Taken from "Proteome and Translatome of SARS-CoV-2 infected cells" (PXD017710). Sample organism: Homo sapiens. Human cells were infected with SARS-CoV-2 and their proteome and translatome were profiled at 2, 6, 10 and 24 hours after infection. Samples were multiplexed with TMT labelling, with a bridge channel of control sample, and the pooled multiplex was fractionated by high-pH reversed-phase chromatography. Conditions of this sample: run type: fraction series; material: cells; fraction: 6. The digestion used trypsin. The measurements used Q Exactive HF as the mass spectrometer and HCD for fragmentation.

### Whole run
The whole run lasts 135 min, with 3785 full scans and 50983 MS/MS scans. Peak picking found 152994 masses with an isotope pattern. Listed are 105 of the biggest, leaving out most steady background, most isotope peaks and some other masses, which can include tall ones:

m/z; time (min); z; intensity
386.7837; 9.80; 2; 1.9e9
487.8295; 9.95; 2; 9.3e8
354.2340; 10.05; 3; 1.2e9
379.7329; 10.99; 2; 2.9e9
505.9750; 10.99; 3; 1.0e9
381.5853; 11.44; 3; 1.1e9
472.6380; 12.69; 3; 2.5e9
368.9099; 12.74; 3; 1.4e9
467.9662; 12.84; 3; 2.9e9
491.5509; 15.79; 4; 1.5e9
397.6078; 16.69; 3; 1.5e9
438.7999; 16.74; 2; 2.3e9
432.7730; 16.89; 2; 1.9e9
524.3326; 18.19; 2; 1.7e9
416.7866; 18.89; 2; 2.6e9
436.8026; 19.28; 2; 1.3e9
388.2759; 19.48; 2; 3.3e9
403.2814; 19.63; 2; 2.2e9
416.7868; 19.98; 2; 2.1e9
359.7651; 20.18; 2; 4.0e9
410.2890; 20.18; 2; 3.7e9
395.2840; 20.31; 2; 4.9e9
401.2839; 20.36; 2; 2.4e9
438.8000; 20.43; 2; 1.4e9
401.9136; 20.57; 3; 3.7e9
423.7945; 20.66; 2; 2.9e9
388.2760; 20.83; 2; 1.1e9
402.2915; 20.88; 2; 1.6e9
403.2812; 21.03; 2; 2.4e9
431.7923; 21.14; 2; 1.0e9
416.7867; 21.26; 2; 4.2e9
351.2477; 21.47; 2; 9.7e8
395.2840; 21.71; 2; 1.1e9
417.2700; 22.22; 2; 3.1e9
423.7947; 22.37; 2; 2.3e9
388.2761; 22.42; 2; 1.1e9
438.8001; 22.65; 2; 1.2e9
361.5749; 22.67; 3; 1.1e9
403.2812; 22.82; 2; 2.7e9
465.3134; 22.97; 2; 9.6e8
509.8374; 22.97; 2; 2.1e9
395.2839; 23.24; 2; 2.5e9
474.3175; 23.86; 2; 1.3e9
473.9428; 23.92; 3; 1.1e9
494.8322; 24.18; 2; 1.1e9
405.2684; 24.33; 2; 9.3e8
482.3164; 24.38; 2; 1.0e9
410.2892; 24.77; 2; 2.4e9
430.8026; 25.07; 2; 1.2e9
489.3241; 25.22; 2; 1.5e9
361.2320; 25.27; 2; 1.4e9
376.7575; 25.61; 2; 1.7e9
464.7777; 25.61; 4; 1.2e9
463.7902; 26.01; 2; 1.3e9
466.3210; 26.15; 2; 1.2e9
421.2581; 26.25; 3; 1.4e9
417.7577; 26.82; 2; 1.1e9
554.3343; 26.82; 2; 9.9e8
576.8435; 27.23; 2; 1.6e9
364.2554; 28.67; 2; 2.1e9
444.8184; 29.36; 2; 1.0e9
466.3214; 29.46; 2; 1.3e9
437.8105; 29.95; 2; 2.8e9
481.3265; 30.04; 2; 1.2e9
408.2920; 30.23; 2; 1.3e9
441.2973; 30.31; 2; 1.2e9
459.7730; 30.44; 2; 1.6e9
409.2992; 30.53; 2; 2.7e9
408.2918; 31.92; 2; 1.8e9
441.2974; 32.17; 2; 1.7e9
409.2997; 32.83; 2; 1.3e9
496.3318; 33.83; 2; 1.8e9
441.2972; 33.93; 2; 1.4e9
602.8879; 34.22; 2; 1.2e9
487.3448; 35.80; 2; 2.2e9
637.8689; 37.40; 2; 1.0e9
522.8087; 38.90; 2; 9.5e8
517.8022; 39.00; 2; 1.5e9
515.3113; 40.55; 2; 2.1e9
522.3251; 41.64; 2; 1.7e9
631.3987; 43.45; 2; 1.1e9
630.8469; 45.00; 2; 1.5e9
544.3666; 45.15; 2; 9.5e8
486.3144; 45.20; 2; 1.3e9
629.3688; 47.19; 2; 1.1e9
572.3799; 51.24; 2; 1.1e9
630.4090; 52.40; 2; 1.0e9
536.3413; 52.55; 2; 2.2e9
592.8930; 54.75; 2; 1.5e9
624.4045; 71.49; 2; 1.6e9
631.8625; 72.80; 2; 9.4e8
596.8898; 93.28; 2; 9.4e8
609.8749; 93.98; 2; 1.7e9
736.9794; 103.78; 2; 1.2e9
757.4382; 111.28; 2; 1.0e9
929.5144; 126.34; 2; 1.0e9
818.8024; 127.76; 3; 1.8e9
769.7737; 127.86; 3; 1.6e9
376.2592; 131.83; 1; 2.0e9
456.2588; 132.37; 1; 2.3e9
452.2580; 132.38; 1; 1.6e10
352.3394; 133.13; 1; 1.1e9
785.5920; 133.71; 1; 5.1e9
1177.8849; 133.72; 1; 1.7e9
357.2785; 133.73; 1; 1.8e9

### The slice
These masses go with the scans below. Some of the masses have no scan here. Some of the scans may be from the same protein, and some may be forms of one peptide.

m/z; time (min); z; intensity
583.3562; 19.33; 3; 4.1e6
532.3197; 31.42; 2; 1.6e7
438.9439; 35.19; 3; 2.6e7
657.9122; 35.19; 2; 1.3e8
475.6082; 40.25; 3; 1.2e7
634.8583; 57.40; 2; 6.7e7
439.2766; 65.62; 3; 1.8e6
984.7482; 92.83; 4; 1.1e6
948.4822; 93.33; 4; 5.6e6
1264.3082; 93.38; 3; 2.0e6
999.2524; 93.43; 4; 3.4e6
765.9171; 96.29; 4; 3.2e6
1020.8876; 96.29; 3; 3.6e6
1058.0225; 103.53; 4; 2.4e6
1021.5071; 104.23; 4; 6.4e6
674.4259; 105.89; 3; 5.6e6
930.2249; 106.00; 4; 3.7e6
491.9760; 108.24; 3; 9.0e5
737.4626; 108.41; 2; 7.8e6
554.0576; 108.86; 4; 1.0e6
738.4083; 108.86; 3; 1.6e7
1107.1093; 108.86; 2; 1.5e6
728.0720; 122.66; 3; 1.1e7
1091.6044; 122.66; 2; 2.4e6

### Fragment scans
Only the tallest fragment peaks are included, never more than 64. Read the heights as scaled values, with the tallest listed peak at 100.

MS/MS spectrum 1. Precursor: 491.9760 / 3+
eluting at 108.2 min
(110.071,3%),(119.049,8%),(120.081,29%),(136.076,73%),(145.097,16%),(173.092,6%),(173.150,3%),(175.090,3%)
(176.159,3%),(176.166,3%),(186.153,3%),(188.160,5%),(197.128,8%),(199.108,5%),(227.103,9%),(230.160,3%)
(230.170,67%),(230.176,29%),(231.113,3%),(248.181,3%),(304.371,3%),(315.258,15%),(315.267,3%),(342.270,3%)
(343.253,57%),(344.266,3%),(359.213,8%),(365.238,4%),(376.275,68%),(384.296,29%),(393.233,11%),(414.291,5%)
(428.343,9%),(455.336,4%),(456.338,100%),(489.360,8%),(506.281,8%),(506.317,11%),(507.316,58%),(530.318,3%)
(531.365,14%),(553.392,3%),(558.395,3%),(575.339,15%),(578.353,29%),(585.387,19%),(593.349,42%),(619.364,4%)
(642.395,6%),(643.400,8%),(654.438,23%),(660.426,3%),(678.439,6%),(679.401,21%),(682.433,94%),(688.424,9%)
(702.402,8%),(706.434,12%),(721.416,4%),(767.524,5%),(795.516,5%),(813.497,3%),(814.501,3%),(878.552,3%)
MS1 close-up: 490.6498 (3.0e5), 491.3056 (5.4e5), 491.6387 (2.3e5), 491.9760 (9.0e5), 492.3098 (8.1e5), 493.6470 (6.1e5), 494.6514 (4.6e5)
Fragment ions: 145.10 int(TA-CO) | 173.09 int(TA) | 199.11 int(PE-CO) | 227.10 int(PE) | 230.17 cleaved tag | 315.26 a1 | 343.25 b1 | 376.28 y1 | 428.34 a2 | 456.34 b2 | 507.32 y2 | 553.39 b3 | 578.35 y3 | 654.44 a4 | 679.40 y4 | 682.43 b4 | 767.52 a5 | 795.52 b5 | 878.55 b6-H2O
Sequences that fit:
1. (tmt)-IIPEITAMK(tmt)	0.99
From: DNA topoisomerase 2-beta (TOP2B, Q02880)

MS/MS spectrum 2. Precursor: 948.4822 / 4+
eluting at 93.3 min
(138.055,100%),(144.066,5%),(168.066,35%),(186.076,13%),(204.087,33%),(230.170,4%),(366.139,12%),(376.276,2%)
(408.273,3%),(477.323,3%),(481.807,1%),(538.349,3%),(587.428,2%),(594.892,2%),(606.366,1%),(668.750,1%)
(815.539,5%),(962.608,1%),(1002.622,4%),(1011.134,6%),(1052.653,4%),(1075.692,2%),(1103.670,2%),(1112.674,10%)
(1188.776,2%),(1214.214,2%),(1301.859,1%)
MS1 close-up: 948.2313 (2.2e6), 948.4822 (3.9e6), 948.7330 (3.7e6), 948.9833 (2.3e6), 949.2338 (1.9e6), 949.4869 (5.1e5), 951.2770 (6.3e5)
Fragment ions: 138.06 ox HexNAc fragment | 144.07 ox HexNAc fragment | 168.07 ox HexNAc-2H2O | 186.08 ox HexNAc-H2O | 204.09 ox HexNAc | 230.17 cleaved tag | 366.14 ox HexHexNAc | 376.28 y1 | 408.27 b3 2+ | 477.32 y2 | 481.81 b4 2+ | 538.35 b5 2+ | 587.43 b1 | 594.89 b6 2+ | 606.37 y3 | 815.54 b3 | 962.61 b4 | 1011.13 Y0 2+ | 1075.69 b5 | 1112.67 Y1 2+ | 1188.78 b6 | 1214.21 Y2 2+ | 1301.86 b7
Sequences that fit:
1. (tmt)-K(tmt)LDFIILNETK(tmt) plus an N-glycan near 1769 Da; its composition is open, taking the precursor as the M+1 isotope peak	0.90
From: Dipeptidyl peptidase 4 (DPP4, P27487)

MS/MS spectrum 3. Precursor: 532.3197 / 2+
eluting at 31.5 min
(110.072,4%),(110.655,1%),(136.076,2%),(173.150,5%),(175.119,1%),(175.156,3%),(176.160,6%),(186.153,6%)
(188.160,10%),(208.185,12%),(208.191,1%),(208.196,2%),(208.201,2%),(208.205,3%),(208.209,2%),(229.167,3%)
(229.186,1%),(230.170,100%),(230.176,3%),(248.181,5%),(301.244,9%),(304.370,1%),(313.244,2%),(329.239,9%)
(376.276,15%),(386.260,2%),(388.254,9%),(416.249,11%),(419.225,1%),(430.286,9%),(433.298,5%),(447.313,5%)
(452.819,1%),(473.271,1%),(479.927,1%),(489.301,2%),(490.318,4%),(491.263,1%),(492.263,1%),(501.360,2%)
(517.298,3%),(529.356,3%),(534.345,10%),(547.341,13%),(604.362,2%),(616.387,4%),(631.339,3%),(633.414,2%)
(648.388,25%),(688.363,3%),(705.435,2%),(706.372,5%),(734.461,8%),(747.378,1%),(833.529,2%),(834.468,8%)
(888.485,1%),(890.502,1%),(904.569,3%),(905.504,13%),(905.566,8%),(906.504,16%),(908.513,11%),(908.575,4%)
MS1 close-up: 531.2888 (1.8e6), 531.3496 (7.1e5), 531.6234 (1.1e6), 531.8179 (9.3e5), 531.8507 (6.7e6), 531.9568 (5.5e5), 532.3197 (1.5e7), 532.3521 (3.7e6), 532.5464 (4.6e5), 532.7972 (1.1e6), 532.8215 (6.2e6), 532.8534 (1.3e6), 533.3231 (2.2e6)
Fragment ions: 230.17 cleaved tag | 376.28 y1 | 433.30 y2 | 489.30 a3 | 490.32 y3 | 517.30 b3 | 547.34 y4 | 604.36 y5 | 631.34 b5 | 688.36 b6
Sequences that fit:
1. (tmt)-MVGGGGK(tmt)	0.90
From: Histone PARylation factor 1 (HPF1, Q9NWY4)

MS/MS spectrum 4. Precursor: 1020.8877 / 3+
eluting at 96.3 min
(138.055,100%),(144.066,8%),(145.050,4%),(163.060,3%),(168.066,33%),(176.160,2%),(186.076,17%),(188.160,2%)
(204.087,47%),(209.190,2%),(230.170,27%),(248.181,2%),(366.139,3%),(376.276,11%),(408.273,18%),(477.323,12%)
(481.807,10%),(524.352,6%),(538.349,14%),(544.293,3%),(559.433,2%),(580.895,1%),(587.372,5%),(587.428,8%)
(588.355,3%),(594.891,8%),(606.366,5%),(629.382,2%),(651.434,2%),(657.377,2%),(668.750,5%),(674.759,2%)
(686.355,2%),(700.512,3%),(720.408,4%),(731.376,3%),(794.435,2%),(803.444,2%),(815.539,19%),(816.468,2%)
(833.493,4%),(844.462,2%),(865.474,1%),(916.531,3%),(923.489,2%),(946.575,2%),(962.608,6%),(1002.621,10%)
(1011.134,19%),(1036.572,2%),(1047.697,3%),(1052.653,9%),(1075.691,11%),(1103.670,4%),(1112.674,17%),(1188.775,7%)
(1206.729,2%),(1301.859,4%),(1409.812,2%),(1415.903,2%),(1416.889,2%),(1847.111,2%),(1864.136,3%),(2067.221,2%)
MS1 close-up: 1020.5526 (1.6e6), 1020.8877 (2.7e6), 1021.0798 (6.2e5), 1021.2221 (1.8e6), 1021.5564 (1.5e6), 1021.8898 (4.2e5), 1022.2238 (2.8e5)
Fragment ions: 138.06 ox HexNAc fragment | 144.07 ox HexNAc fragment | 168.07 ox HexNAc-2H2O | 186.08 ox HexNAc-H2O | 204.09 ox HexNAc | 230.17 cleaved tag | 366.14 ox HexHexNAc | 376.28 y1 | 408.27 b3 2+ | 477.32 y2 | 481.81 b4 2+ | 538.35 b5 2+ | 559.43 a1 | 587.43 b1 | 588.36 y3-H2O | 594.89 b6 2+ | 606.37 y3 | 651.43 b7 2+ | 700.51 b2 | 720.41 y4 | 815.54 b3 | 816.47 y5-NH3 | 833.49 y5 | 946.58 y6 | 962.61 b4 | 1011.13 Y0 2+ | 1047.70 a5 | 1075.69 b5 | 1112.67 Y1 2+ | 1188.78 b6 | 1206.73 y8 | 1301.86 b7 | 1415.90 b8
Sequences that fit:
1. (tmt)-K(tmt)LDFIILNETK(tmt) plus an N-glycan near 1038 Da; its composition is open, taking the precursor as the M+1 isotope peak	0.90
From: Dipeptidyl peptidase 4 (DPP4, P27487)

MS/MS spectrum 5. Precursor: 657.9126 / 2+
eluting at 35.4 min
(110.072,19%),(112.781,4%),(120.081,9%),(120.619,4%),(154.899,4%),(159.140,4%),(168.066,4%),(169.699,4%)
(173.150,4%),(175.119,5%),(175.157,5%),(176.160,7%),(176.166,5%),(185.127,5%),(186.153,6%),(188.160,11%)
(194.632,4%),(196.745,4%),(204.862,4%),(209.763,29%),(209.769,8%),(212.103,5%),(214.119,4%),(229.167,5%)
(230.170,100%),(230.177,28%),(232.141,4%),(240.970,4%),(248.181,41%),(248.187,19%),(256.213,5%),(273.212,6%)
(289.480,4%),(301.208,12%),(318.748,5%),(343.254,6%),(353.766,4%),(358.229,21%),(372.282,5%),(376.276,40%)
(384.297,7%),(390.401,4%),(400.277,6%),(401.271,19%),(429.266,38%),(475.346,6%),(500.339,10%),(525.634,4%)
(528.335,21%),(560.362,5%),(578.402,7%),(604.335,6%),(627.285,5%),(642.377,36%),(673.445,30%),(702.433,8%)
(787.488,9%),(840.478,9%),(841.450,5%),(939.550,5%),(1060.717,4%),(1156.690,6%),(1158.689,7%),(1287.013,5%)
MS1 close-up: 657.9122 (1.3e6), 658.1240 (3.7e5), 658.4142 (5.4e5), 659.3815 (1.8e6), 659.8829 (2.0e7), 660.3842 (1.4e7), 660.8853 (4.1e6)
Fragment ions: 230.17 cleaved tag | 273.21 a1 | 301.21 b1 | 358.23 b2 | 376.28 y1 | 401.27 a3 | 429.27 b3 | 475.35 y2 | 500.34 a4 | 528.34 b4 | 642.38 b5 | 673.45 y4 | 787.49 y5 | 840.48 b7 | 939.55 b8
Sequences that fit:
1. (tmt)-AGAVNPTVK(tmt)	0.99
From: Dipeptidyl peptidase 4 (DPP4, P27487)

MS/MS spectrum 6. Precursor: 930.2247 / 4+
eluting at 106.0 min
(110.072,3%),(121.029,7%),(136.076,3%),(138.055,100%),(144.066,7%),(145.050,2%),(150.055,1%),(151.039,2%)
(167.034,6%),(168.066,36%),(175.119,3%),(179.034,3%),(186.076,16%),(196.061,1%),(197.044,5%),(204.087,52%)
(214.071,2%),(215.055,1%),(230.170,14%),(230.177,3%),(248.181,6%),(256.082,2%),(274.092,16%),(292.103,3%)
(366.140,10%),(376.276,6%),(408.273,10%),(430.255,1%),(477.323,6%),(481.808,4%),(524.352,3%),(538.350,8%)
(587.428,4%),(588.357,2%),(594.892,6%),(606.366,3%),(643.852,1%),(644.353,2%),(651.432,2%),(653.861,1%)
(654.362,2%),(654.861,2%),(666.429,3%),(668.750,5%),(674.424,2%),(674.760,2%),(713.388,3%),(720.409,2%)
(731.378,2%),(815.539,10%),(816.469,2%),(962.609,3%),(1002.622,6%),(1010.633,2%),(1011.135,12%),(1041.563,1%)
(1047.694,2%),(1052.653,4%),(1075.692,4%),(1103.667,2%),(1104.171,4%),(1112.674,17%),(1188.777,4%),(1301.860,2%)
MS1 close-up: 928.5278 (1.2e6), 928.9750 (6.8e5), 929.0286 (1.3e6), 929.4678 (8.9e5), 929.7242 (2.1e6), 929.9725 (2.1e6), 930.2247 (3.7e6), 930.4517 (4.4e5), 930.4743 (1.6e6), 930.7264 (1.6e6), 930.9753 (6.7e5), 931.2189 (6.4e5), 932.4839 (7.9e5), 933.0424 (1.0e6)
Fragment ions: 138.06 ox HexNAc fragment | 144.07 ox HexNAc fragment | 168.07 ox HexNAc-2H2O | 186.08 ox HexNAc-H2O | 204.09 ox HexNAc | 230.17 cleaved tag | 366.14 ox HexHexNAc | 376.28 y1 | 408.27 b3 2+ | 477.32 y2 | 481.81 b4 2+ | 538.35 b5 2+ | 587.43 b1 | 588.36 y3-H2O | 594.89 b6 2+ | 606.37 y3 | 651.43 b7 2+ | 674.42 Y0 3+ | 674.76 Y0 3+ isotope | 720.41 y4 | 815.54 b3 | 816.47 y5-NH3 | 962.61 b4 | 1011.14 Y0 2+ | 1047.69 a5 | 1075.69 b5 | 1112.67 Y1 2+ | 1188.78 b6 | 1301.86 b7
Sequences that fit:
1. (tmt)-K(tmt)LDFIILNETK(tmt) carrying about 1696 Da of N-glycan of unsettled composition, taking the precursor as the M+1 isotope peak	0.90
From: Dipeptidyl peptidase 4 (DPP4, P27487)

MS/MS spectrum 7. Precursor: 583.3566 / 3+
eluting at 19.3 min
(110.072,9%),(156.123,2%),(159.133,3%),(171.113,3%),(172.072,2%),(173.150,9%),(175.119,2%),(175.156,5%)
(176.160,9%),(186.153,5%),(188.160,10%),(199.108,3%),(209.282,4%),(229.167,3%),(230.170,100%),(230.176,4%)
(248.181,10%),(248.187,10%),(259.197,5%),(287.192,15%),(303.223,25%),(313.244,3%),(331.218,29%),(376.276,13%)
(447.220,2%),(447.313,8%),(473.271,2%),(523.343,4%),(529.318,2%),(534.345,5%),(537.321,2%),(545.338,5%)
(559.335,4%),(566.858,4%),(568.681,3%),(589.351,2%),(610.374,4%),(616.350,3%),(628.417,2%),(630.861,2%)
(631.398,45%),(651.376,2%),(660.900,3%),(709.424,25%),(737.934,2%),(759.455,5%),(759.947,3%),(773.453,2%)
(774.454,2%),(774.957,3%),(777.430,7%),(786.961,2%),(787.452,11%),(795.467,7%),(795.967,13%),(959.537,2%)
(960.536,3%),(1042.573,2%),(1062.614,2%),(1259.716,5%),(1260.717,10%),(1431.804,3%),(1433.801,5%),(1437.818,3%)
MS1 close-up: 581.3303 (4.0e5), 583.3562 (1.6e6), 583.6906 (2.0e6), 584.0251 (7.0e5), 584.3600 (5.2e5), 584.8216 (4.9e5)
Fragment ions: 230.17 cleaved tag | 303.22 a1 | 331.22 b1 | 376.28 y1 | 447.31 y2 | 523.34 y6 2+ | 529.32 b3 | 534.35 y3 | 559.34 b7 2+ | 566.86 y7 2+ | 589.35 int(SSGK(tmt)) | 610.37 y8 2+ | 616.35 b4 | 631.40 y4 | 651.38 b9 2+ | 660.90 y9 2+ | 709.42 y10 2+ | 787.45 int(PTSSGK(tmt))
Sequences that fit:
1. (tmt)-TPTSSGK(tmt)PSAK(tmt)	0.99
From: DNA topoisomerase 2-beta (TOP2B, Q02880)

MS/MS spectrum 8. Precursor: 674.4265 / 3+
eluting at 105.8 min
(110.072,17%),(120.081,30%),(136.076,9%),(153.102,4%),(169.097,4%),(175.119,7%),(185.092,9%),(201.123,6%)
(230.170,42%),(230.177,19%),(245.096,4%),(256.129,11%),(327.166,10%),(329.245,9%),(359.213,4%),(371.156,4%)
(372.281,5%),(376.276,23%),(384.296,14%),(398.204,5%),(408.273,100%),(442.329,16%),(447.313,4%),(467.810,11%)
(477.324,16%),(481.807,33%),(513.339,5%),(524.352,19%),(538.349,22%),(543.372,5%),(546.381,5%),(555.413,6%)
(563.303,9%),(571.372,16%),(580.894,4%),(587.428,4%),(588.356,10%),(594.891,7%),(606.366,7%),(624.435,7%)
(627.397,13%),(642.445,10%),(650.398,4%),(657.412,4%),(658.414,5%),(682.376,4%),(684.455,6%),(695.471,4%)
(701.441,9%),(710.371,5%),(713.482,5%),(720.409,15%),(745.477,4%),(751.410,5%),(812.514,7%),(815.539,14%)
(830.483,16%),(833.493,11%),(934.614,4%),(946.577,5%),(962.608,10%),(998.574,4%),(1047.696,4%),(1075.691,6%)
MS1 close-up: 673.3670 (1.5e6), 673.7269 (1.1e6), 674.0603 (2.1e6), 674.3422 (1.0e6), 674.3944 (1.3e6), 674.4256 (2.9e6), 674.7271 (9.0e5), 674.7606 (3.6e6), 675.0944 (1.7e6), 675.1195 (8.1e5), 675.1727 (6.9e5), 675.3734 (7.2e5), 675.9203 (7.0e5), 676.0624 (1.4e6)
Fragment ions: 120.08 immonium F | 230.17 cleaved tag | 376.28 y1 | 408.27 b3 2+ | 477.32 y2 | 481.81 b4 2+ | 538.35 b5 2+ | 587.43 b1 | 588.36 y3-H2O | 594.89 b6 2+ | 606.37 y3 | 720.41 y4 | 815.54 b3 | 833.49 y5 | 934.61 a4 | 946.58 y6 | 962.61 b4 | 1047.70 a5 | 1075.69 b5
Sequences that fit:
1. (tmt)-K(tmt)LDFIILNETK(tmt)	0.99
From: Dipeptidyl peptidase 4 (DPP4, P27487)

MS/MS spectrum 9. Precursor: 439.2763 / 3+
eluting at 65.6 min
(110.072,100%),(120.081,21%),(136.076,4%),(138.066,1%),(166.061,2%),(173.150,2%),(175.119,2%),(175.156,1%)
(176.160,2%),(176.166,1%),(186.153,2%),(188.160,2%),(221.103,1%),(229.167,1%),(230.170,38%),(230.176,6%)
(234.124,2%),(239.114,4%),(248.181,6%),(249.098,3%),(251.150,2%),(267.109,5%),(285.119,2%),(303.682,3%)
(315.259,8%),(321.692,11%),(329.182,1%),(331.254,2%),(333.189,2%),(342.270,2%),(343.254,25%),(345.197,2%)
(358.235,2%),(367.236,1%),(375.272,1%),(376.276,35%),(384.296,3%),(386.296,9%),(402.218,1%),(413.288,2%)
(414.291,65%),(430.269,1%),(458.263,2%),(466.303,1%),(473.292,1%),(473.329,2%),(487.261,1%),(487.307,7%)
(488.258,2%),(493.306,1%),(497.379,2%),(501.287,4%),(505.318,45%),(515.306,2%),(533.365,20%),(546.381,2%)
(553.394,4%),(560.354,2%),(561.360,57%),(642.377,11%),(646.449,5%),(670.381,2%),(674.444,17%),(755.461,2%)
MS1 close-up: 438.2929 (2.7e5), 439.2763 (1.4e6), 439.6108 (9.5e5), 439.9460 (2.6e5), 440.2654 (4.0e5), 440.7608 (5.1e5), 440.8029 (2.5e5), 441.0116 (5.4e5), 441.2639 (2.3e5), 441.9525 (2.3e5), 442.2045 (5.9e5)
Fragment ions: 110.07 immonium H | 120.08 immonium F | 230.17 cleaved tag | 239.11 int(HE-CO) | 249.10 int(HE-H2O) | 251.15 int(LH) | 267.11 int(HE) | 315.26 a1 | 321.69 y3 2+ | 343.25 b1 | 376.28 y1 | 386.30 a2 | 414.29 b2 | 487.31 y2-H2O | 505.32 y2 | 533.37 a3 | 561.36 b3 | 642.38 y3 | 646.45 a4 | 674.44 b4 | 755.46 y4
Sequences that fit:
1. (tmt)-LAFLHEK(tmt)	0.99
From: FAST kinase domain-containing protein 5, mitochondrial (FASTKD5, Q7L8L6)

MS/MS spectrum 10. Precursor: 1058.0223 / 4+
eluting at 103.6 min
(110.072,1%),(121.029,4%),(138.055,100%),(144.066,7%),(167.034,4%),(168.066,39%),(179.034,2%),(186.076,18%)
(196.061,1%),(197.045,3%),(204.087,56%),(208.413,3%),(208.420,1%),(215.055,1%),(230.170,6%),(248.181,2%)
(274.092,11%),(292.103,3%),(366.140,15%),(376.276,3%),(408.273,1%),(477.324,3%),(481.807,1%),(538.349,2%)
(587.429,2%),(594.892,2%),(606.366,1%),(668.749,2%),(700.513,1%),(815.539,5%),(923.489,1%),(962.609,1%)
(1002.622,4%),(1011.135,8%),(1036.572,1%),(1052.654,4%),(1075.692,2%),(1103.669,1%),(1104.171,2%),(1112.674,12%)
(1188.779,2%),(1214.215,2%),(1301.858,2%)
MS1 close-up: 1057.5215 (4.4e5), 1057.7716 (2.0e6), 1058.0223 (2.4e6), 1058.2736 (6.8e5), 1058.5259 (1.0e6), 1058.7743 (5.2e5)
Fragment ions: 138.06 ox HexNAc fragment | 144.07 ox HexNAc fragment | 168.07 ox HexNAc-2H2O | 186.08 ox HexNAc-H2O | 204.09 ox HexNAc | 230.17 cleaved tag | 274.09 ox NeuAc-H2O | 292.10 ox NeuAc | 366.14 ox HexHexNAc | 376.28 y1 | 408.27 b3 2+ | 477.32 y2 | 481.81 b4 2+ | 538.35 b5 2+ | 587.43 b1 | 594.89 b6 2+ | 606.37 y3 | 700.51 b2 | 815.54 b3 | 962.61 b4 | 1011.14 Y0 2+ | 1075.69 b5 | 1112.67 Y1 2+ | 1188.78 b6 | 1214.22 Y2 2+ | 1301.86 b7
Sequences that fit:
1. (tmt)-K(tmt)LDFIILNETK(tmt) carrying about 2206 Da of N-glycan of unsettled composition, taking the precursor as the M+2 isotope peak	0.90
From: Dipeptidyl peptidase 4 (DPP4, P27487)

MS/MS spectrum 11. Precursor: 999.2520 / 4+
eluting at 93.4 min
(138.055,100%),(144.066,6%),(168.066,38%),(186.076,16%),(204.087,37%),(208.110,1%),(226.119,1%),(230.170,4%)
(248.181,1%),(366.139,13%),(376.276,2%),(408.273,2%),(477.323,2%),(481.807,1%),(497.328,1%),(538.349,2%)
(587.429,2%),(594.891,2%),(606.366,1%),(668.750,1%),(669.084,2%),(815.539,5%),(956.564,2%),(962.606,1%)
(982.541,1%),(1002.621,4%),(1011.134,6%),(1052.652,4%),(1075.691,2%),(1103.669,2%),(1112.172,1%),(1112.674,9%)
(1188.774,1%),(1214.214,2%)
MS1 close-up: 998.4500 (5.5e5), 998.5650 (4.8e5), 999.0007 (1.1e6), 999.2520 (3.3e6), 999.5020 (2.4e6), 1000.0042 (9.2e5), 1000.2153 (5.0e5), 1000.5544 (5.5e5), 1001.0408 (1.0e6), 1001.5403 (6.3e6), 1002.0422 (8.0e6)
Fragment ions: 138.06 ox HexNAc fragment | 144.07 ox HexNAc fragment | 168.07 ox HexNAc-2H2O | 186.08 ox HexNAc-H2O | 204.09 ox HexNAc | 230.17 cleaved tag | 366.14 ox HexHexNAc | 376.28 y1 | 408.27 b3 2+ | 477.32 y2 | 481.81 b4 2+ | 538.35 b5 2+ | 587.43 b1 | 594.89 b6 2+ | 606.37 y3 | 815.54 b3 | 962.61 b4 | 1011.13 Y0 2+ | 1075.69 b5 | 1112.67 Y1 2+ | 1188.77 b6 | 1214.21 Y2 2+
Sequences that fit:
1. (tmt)-K(tmt)LDFIILNETK(tmt) plus an N-glycan near 1972 Da; its composition is open, taking the precursor as the M+1 isotope peak	0.90
From: Dipeptidyl peptidase 4 (DPP4, P27487)

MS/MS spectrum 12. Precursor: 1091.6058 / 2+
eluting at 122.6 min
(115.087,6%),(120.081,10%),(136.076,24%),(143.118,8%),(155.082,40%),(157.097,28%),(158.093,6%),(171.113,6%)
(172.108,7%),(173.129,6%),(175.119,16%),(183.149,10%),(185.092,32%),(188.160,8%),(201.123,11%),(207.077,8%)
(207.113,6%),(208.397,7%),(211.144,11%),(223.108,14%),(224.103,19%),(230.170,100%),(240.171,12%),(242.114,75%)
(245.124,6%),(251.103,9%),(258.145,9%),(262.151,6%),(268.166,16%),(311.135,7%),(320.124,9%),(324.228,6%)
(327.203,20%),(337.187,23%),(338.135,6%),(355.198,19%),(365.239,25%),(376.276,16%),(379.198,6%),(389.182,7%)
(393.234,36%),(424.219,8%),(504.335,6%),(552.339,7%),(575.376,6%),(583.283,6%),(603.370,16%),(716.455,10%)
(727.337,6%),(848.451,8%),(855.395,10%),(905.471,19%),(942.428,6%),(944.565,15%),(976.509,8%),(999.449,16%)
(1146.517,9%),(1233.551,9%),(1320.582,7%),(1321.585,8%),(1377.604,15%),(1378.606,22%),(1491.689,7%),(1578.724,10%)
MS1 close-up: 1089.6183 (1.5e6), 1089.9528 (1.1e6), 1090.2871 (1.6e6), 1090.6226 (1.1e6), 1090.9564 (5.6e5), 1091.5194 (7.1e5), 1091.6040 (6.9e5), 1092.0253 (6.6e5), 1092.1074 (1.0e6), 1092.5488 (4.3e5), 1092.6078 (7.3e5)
Fragment ions: 136.08 immonium Y | 230.17 cleaved tag | 324.23 int(PLL) | 365.24 a1 | 376.28 y1 | 389.18 int(YAGP) | 393.23 b1 | 504.34 y2 | 552.34 int(PLLLD) | 575.38 a3 | 603.37 b3 | 716.46 b4 | 848.45 y5 | 905.47 y6 | 944.57 b6 | 976.51 y7
Sequences that fit:
1. (tmt)-YPLLLDVYAGPC(cam)SQK(tmt)	0.99
From: Dipeptidyl peptidase 4 (DPP4, P27487)

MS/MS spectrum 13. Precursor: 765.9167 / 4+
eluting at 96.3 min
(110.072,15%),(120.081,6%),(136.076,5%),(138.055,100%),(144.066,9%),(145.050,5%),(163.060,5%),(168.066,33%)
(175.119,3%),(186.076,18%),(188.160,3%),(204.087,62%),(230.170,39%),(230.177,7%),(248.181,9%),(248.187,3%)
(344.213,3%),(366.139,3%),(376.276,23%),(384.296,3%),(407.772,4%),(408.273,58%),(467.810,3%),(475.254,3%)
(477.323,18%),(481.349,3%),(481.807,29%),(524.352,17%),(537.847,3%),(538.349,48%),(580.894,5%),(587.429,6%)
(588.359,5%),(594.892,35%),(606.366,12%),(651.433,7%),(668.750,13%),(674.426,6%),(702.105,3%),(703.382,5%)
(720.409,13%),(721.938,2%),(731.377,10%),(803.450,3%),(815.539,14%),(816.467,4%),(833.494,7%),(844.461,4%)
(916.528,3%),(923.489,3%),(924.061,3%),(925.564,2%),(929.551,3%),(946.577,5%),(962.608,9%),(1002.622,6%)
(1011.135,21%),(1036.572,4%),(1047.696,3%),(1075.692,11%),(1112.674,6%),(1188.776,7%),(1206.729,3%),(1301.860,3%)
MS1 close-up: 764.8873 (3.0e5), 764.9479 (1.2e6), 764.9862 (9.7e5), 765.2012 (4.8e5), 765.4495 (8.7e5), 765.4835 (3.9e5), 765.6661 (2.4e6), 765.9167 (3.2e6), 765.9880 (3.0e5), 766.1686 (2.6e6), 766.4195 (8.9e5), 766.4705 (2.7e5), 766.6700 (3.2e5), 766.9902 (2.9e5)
Fragment ions: 120.08 immonium F | 138.06 ox HexNAc fragment | 144.07 ox HexNAc fragment | 168.07 ox HexNAc-2H2O | 186.08 ox HexNAc-H2O | 204.09 ox HexNAc | 230.17 cleaved tag | 366.14 ox HexHexNAc | 376.28 y1 | 408.27 b3 2+ | 477.32 y2 | 481.81 b4 2+ | 538.35 b5 2+ | 587.43 b1 | 588.36 y3-H2O | 594.89 b6 2+ | 606.37 y3 | 651.43 b7 2+ | 674.43 Y0 3+ | 703.38 y4-NH3 | 720.41 y4 | 815.54 b3 | 816.47 y5-NH3 | 833.49 y5 | 929.55 y6-NH3 | 946.58 y6 | 962.61 b4 | 1011.14 Y0 2+ | 1047.70 a5 | 1075.69 b5 | 1112.67 Y1 2+ | 1188.78 b6 | 1206.73 y8 | 1301.86 b7
Sequences that fit:
1. (tmt)-K(tmt)LDFIILNETK(tmt), glycosylated (about 1038 Da of glycan, composition uncertain), taking the precursor as the M+1 isotope peak	0.90
From: Dipeptidyl peptidase 4 (DPP4, P27487)

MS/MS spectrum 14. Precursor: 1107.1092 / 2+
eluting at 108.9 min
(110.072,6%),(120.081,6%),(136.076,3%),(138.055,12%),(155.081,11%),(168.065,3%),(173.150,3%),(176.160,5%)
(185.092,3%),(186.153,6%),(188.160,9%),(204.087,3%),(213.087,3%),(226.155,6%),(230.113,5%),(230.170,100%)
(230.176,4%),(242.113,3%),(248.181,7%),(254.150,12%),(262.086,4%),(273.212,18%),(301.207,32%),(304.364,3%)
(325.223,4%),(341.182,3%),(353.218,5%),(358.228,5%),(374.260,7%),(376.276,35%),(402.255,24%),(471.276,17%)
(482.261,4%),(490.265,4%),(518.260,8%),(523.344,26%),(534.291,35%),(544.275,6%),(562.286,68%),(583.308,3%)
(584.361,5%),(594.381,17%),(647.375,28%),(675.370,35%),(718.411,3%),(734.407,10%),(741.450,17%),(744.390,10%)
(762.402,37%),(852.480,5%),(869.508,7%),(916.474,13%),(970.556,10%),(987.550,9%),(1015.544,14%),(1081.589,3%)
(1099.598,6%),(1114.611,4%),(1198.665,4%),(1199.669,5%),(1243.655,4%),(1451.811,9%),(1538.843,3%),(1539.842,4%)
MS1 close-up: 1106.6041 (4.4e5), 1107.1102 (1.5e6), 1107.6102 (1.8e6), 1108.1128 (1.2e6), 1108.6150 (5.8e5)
Fragment ions: 120.08 immonium F | 155.08 int(PG) | 185.09 int(SP) | 230.11 int(TQ) | 230.17 cleaved tag | 242.11 int(SPG) | 254.15 int(PGV) | 262.09 int(TC(cam)) | 273.21 a1 | 301.21 b1 | 341.18 int(SPGV) | 353.22 int(PGVV) | 374.26 a2 | 376.28 y1 | 402.26 b2 | 482.26 int(PGVVE) | 523.34 y2 | 534.29 a3 | 544.28 b3-H2O | 562.29 b3 | 583.31 int(PGVVET) | 594.38 y3 | 647.38 a4 | 675.37 b4 | 734.41 a5 | 741.45 y4 | 744.39 b5-H2O | 762.40 b5 | 852.48 y5-NH3 | 869.51 y5 | 916.47 b7 | 970.56 y6 | 987.55 a8 | 1015.54 b8 | 1081.59 y7-H2O | 1099.60 y7 | 1114.61 b9 | 1198.67 y8 | 1199.67 y8 isotope | 1243.66 b10 | 1451.81 y11 | 1538.84 y12 | 1539.84 y12 isotope
Sequences that fit:
1. (tmt)-ATC(cam)ISPGVVETQFAFK(tmt)	0.99
From: Dehydrogenase/reductase SDR family member 11 (DHRS11, Q6UWP2)

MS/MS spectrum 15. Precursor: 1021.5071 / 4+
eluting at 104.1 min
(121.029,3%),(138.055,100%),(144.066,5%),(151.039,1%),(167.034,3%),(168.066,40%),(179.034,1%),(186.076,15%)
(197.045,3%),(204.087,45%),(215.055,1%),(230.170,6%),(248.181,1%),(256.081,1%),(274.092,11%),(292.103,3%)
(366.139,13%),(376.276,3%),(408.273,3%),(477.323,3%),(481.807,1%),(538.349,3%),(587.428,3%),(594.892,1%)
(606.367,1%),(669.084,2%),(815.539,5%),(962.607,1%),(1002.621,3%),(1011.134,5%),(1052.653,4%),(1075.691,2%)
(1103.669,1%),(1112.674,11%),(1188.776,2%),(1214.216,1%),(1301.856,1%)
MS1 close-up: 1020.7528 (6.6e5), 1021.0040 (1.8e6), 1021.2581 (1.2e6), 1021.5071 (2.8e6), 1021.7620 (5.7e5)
Fragment ions: 138.06 ox HexNAc fragment | 144.07 ox HexNAc fragment | 168.07 ox HexNAc-2H2O | 186.08 ox HexNAc-H2O | 204.09 ox HexNAc | 230.17 cleaved tag | 366.14 ox HexHexNAc | 376.28 y1 | 408.27 b3 2+ | 477.32 y2 | 481.81 b4 2+ | 538.35 b5 2+ | 587.43 b1 | 594.89 b6 2+ | 606.37 y3 | 815.54 b3 | 962.61 b4 | 1011.13 Y0 2+ | 1075.69 b5 | 1112.67 Y1 2+ | 1188.78 b6 | 1214.22 Y2 2+ | 1301.86 b7
Sequences that fit:
1. (tmt)-K(tmt)LDFIILNETK(tmt) carrying about 2061 Da of N-glycan of unsettled composition, taking the precursor as the M+1 isotope peak	0.90
From: Dipeptidyl peptidase 4 (DPP4, P27487)

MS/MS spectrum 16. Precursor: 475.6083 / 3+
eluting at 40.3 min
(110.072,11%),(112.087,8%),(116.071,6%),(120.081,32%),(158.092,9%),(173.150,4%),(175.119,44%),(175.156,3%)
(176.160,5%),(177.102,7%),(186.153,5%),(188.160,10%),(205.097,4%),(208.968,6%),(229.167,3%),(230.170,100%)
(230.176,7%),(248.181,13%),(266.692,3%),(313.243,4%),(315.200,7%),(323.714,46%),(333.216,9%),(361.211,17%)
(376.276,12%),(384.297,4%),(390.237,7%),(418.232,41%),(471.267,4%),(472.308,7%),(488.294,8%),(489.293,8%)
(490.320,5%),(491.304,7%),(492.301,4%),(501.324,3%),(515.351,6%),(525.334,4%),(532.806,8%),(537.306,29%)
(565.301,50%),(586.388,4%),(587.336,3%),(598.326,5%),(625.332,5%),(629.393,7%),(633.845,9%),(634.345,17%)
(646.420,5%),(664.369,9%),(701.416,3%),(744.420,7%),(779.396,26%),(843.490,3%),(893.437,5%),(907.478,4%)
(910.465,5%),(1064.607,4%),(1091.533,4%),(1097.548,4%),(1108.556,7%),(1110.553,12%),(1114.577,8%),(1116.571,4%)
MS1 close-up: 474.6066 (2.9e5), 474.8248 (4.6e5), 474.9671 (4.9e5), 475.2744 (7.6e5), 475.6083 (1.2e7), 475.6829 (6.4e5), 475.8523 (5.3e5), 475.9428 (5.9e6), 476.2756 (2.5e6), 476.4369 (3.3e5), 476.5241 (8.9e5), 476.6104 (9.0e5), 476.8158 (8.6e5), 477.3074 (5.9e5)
Fragment ions: 112.09 immonium R-NH3 | 120.08 immonium F | 158.09 y1-NH3 | 175.12 y1 | 177.10 int(GF-CO) | 205.10 int(GF) | 230.17 cleaved tag | 266.69 y2 2+ | 315.20 y3-NH3 2+ | 323.71 y3 2+ | 333.22 a1 | 361.21 b1 | 390.24 a2 | 418.23 b2 | 472.31 int(NK(tmt)) | 515.35 y2-NH3 | 532.81 y7 2+ | 537.31 a3 | 565.30 b3 | 587.34 int(DNK(tmt)) | 629.39 y3-NH3 | 646.42 y3 | 664.37 b4 | 744.42 y4-NH3 | 779.40 b5 | 843.49 y5-NH3 | 893.44 b6 | 1064.61 y7
Sequences that fit:
1. (tmt)-MGFVDNK(tmt)R	0.99
From: Dipeptidyl peptidase 4 (DPP4, P27487)

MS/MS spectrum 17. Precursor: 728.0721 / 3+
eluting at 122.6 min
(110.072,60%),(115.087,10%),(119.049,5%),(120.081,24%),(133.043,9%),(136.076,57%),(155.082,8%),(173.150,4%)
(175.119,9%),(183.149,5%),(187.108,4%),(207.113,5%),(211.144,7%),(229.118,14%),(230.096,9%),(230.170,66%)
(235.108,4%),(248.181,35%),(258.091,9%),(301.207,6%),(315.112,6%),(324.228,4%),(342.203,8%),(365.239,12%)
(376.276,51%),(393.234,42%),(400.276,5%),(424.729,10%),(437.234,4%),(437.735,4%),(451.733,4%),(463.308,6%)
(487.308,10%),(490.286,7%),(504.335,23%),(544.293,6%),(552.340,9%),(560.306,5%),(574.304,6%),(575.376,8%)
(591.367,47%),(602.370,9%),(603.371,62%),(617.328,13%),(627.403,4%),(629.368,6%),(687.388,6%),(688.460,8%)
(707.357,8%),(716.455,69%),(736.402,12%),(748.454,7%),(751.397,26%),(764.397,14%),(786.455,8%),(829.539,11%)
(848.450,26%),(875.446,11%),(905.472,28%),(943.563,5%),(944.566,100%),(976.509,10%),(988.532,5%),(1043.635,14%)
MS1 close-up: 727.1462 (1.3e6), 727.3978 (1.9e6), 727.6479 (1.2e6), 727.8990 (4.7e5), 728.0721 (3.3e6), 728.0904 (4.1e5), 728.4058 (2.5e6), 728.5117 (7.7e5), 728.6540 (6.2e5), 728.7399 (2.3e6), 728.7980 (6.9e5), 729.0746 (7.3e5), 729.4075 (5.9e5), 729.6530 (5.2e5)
Same neutral mass as scan 12, at another charge and at about the same time. Recurring here: scan 12's b3, b4, b6, y1, y2, y5, y6 and y7.
Fragment ions: 133.04 immonium C(cam) | 136.08 immonium Y | 155.08 int(GP) | 183.15 int(PL-CO) | 207.11 int(YA-CO) | 211.14 int(PL) | 229.12 int(LD) | 230.10 int(PC(cam)-CO) | 230.17 cleaved tag | 235.11 int(YA) | 258.09 int(PC(cam)) | 315.11 int(GPC(cam)) | 324.23 int(PLL) | 342.20 int(LLD) | 365.24 a1 | 376.28 y1 | 393.23 b1 | 424.73 y5 2+ | 487.31 y2-NH3 | 490.29 b2 | 504.34 y2 | 552.34 int(PLLLD) | 575.38 a3 | 591.37 y3 | 603.37 b3 | 688.46 a4 | 716.46 b4 | 751.40 y4 | 829.54 b5 | 848.45 y5 | 905.47 y6 | 944.57 b6 | 976.51 y7 | 1043.64 b7
Sequences that fit:
1. (tmt)-YPLLLDVYAGPC(cam)SQK(tmt)	0.99
From: Dipeptidyl peptidase 4 (DPP4, P27487)

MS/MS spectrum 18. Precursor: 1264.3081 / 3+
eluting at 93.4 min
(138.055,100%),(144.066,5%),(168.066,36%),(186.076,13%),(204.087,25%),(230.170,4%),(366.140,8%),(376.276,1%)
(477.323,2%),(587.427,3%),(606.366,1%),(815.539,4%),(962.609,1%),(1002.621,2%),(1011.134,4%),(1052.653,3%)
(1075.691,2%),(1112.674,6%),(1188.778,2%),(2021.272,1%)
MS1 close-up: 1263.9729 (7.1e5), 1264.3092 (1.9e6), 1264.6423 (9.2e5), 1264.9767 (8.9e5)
Fragment ions: 138.06 ox HexNAc fragment | 144.07 ox HexNAc fragment | 168.07 ox HexNAc-2H2O | 186.08 ox HexNAc-H2O | 204.09 ox HexNAc | 230.17 cleaved tag | 366.14 ox HexHexNAc | 376.28 y1 | 477.32 y2 | 587.43 b1 | 606.37 y3 | 815.54 b3 | 962.61 b4 | 1011.13 Y0 2+ | 1075.69 b5 | 1112.67 Y1 2+ | 1188.78 b6 | 2021.27 Y0
Sequences that fit:
1. (tmt)-K(tmt)LDFIILNETK(tmt) plus an N-glycan near 1769 Da; its composition is open, taking the precursor as the M+1 isotope peak	0.90
From: Dipeptidyl peptidase 4 (DPP4, P27487)

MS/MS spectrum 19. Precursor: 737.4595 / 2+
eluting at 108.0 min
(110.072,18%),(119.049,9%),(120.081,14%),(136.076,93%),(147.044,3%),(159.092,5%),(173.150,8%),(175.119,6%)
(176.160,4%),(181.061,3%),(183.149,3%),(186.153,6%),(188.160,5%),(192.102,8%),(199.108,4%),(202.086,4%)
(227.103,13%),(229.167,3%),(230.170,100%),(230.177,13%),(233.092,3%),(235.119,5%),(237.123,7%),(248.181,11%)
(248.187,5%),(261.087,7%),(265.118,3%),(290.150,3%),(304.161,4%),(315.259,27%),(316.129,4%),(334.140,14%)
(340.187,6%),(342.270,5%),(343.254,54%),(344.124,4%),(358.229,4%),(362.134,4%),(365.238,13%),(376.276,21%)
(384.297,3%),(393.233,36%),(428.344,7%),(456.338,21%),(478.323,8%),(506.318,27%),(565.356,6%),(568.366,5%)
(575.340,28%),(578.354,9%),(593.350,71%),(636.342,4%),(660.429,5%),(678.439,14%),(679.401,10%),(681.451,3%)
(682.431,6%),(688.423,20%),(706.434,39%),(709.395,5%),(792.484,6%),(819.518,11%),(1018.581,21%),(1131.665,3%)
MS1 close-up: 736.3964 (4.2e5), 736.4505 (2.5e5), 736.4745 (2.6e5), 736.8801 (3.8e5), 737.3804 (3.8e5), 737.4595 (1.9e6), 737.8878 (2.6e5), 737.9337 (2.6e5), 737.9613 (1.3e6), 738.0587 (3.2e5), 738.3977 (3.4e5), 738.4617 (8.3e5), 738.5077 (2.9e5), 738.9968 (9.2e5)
The same neutral mass as scan 1, in a different charge state and at about the same time. Shared peaks include that scan's b1, b2, b4, y1, y3 and y4.
Fragment ions: 230.17 cleaved tag | 315.26 a1 | 340.19 int(IPE) | 343.25 b1 | 376.28 y1 | 428.34 a2 | 456.34 b2 | 578.35 y3 | 679.40 y4 | 682.43 b4 | 792.48 y5 | 1018.58 y7 | 1131.67 y8
Sequences that fit:
1. (tmt)-IIPEITAMK(tmt)	0.99
From: DNA topoisomerase 2-beta (TOP2B, Q02880)

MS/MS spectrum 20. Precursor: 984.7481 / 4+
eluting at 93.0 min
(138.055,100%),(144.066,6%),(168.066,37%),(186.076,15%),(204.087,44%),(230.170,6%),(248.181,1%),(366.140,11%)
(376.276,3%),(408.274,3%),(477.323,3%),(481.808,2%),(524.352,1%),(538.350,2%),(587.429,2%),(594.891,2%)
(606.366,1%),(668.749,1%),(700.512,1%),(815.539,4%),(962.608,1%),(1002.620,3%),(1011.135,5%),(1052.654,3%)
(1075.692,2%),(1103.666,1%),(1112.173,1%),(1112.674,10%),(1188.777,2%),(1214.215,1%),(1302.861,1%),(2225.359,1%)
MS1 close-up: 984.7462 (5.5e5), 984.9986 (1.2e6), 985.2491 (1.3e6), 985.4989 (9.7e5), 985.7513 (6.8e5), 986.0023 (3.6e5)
Fragment ions: 138.06 ox HexNAc fragment | 144.07 ox HexNAc fragment | 168.07 ox HexNAc-2H2O | 186.08 ox HexNAc-H2O | 204.09 ox HexNAc | 230.17 cleaved tag | 366.14 ox HexHexNAc | 376.28 y1 | 408.27 b3 2+ | 477.32 y2 | 481.81 b4 2+ | 538.35 b5 2+ | 587.43 b1 | 594.89 b6 2+ | 606.37 y3 | 700.51 b2 | 815.54 b3 | 962.61 b4 | 1011.14 Y0 2+ | 1075.69 b5 | 1112.67 Y1 2+ | 1188.78 b6 | 1214.22 Y2 2+
Sequences that fit:
1. (tmt)-K(tmt)LDFIILNETK(tmt) plus an N-glycan near 1915 Da; its composition is open	0.90
From: Dipeptidyl peptidase 4 (DPP4, P27487)

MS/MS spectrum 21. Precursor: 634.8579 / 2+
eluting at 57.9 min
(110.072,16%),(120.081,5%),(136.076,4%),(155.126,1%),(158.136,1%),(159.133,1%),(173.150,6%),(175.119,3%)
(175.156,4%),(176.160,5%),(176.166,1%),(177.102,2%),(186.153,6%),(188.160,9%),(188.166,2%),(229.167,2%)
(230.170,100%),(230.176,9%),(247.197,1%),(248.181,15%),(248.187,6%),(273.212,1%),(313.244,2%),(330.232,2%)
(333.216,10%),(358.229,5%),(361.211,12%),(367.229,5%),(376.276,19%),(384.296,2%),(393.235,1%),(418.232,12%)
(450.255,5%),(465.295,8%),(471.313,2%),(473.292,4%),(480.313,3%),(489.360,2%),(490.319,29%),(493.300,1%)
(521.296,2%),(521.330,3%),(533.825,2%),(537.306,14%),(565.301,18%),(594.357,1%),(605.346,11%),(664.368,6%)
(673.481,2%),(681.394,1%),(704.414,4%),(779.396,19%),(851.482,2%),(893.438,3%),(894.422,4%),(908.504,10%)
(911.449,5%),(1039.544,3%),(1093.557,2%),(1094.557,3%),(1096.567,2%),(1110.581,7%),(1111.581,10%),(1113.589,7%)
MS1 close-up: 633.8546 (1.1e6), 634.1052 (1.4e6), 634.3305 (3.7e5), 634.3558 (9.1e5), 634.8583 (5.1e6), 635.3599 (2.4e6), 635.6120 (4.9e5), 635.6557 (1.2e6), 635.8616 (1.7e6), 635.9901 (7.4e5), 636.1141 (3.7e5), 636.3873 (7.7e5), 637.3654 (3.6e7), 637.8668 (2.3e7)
Against scan 16, this peptide measures about 156.10 Da lighter. The peaks in common include that scan's b1, b2, b3, b4, b5 and b6. Moved by the same mass: scan 16's y3 to 490.32 (y2 here), y7 to 908.50 (y6 here).
Fragment ions: 120.08 immonium F | 230.17 cleaved tag | 333.22 a1 | 361.21 b1 | 376.28 y1 | 418.23 b2 | 473.29 y2-NH3 | 490.32 y2 | 537.31 a3 | 565.30 b3 | 605.35 y3 | 664.37 b4 | 704.41 y4 | 779.40 b5 | 851.48 y5 | 893.44 b6 | 908.50 y6
Sequences that fit:
1. (tmt)-MGFVDNK(tmt)	0.99
From: Dipeptidyl peptidase 4 (DPP4, P27487)

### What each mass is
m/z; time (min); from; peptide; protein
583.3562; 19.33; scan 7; (tmt)-TPTSSGK(tmt)PSAK(tmt); TOP2B
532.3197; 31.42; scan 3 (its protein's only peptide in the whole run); (tmt)-MVGGGGK(tmt); HPF1 (rests on one peptide)
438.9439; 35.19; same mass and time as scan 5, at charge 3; (tmt)-AGAVNPTVK(tmt); DPP4
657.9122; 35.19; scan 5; (tmt)-AGAVNPTVK(tmt); DPP4
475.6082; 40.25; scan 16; (tmt)-MGFVDNK(tmt)R; DPP4
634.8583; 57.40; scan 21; (tmt)-MGFVDNK(tmt); DPP4
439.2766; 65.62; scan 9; (tmt)-LAFLHEK(tmt); FASTKD5
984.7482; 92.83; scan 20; (tmt)-K(tmt)LDFIILNETK(tmt) with an N-glycan of about 1915 Da, composition not settled; DPP4
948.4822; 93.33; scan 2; (tmt)-K(tmt)LDFIILNETK(tmt) with an N-glycan of about 1769 Da, composition not settled, taking the precursor as the M+1 isotope peak; DPP4
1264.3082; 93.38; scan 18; (tmt)-K(tmt)LDFIILNETK(tmt) with an N-glycan of about 1769 Da, composition not settled, taking the precursor as the M+1 isotope peak; DPP4
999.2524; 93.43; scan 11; (tmt)-K(tmt)LDFIILNETK(tmt) with an N-glycan of about 1972 Da, composition not settled, taking the precursor as the M+1 isotope peak; DPP4
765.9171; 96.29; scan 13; (tmt)-K(tmt)LDFIILNETK(tmt) plus an N-glycan near 1038 Da; its composition is open, taking the precursor as the M+1 isotope peak; DPP4
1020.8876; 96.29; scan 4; (tmt)-K(tmt)LDFIILNETK(tmt), glycosylated (about 1038 Da of glycan, composition uncertain), taking the precursor as the M+1 isotope peak; DPP4
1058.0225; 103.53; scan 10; (tmt)-K(tmt)LDFIILNETK(tmt) with an N-glycan of about 2206 Da, composition not settled, taking the precursor as the M+2 isotope peak; DPP4
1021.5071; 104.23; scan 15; (tmt)-K(tmt)LDFIILNETK(tmt) with an N-glycan of about 2061 Da, composition not settled, taking the precursor as the M+1 isotope peak; DPP4
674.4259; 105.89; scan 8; (tmt)-K(tmt)LDFIILNETK(tmt); DPP4
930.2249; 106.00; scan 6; (tmt)-K(tmt)LDFIILNETK(tmt) plus an N-glycan near 1696 Da; its composition is open, taking the precursor as the M+1 isotope peak; DPP4
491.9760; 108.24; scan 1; (tmt)-IIPEITAMK(tmt); TOP2B
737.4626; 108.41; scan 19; (tmt)-IIPEITAMK(tmt); TOP2B
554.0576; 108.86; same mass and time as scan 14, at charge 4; (tmt)-ATC(cam)ISPGVVETQFAFK(tmt); DHRS11
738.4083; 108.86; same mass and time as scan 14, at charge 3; (tmt)-ATC(cam)ISPGVVETQFAFK(tmt); DHRS11
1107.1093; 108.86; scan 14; (tmt)-ATC(cam)ISPGVVETQFAFK(tmt); DHRS11
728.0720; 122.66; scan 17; (tmt)-YPLLLDVYAGPC(cam)SQK(tmt); DPP4
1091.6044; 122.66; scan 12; (tmt)-YPLLLDVYAGPC(cam)SQK(tmt); DPP4

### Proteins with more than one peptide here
- Scans 1, 7 and 19: 2 peptides of DNA topoisomerase 2-beta (TOP2B, Q02880). These scans cover residues 1242-1250 and 1317-1327 of its 1626 residues.
- Scans 2, 4, 5, 6, 8, 10, 11, 12, 13, 15, 16, 17, 18, 20 and 21: 5 peptides of Dipeptidyl peptidase 4 (DPP4, P27487). These scans cover residues 259-267, 513-523, 540-554 and 616-623 of its 766 residues.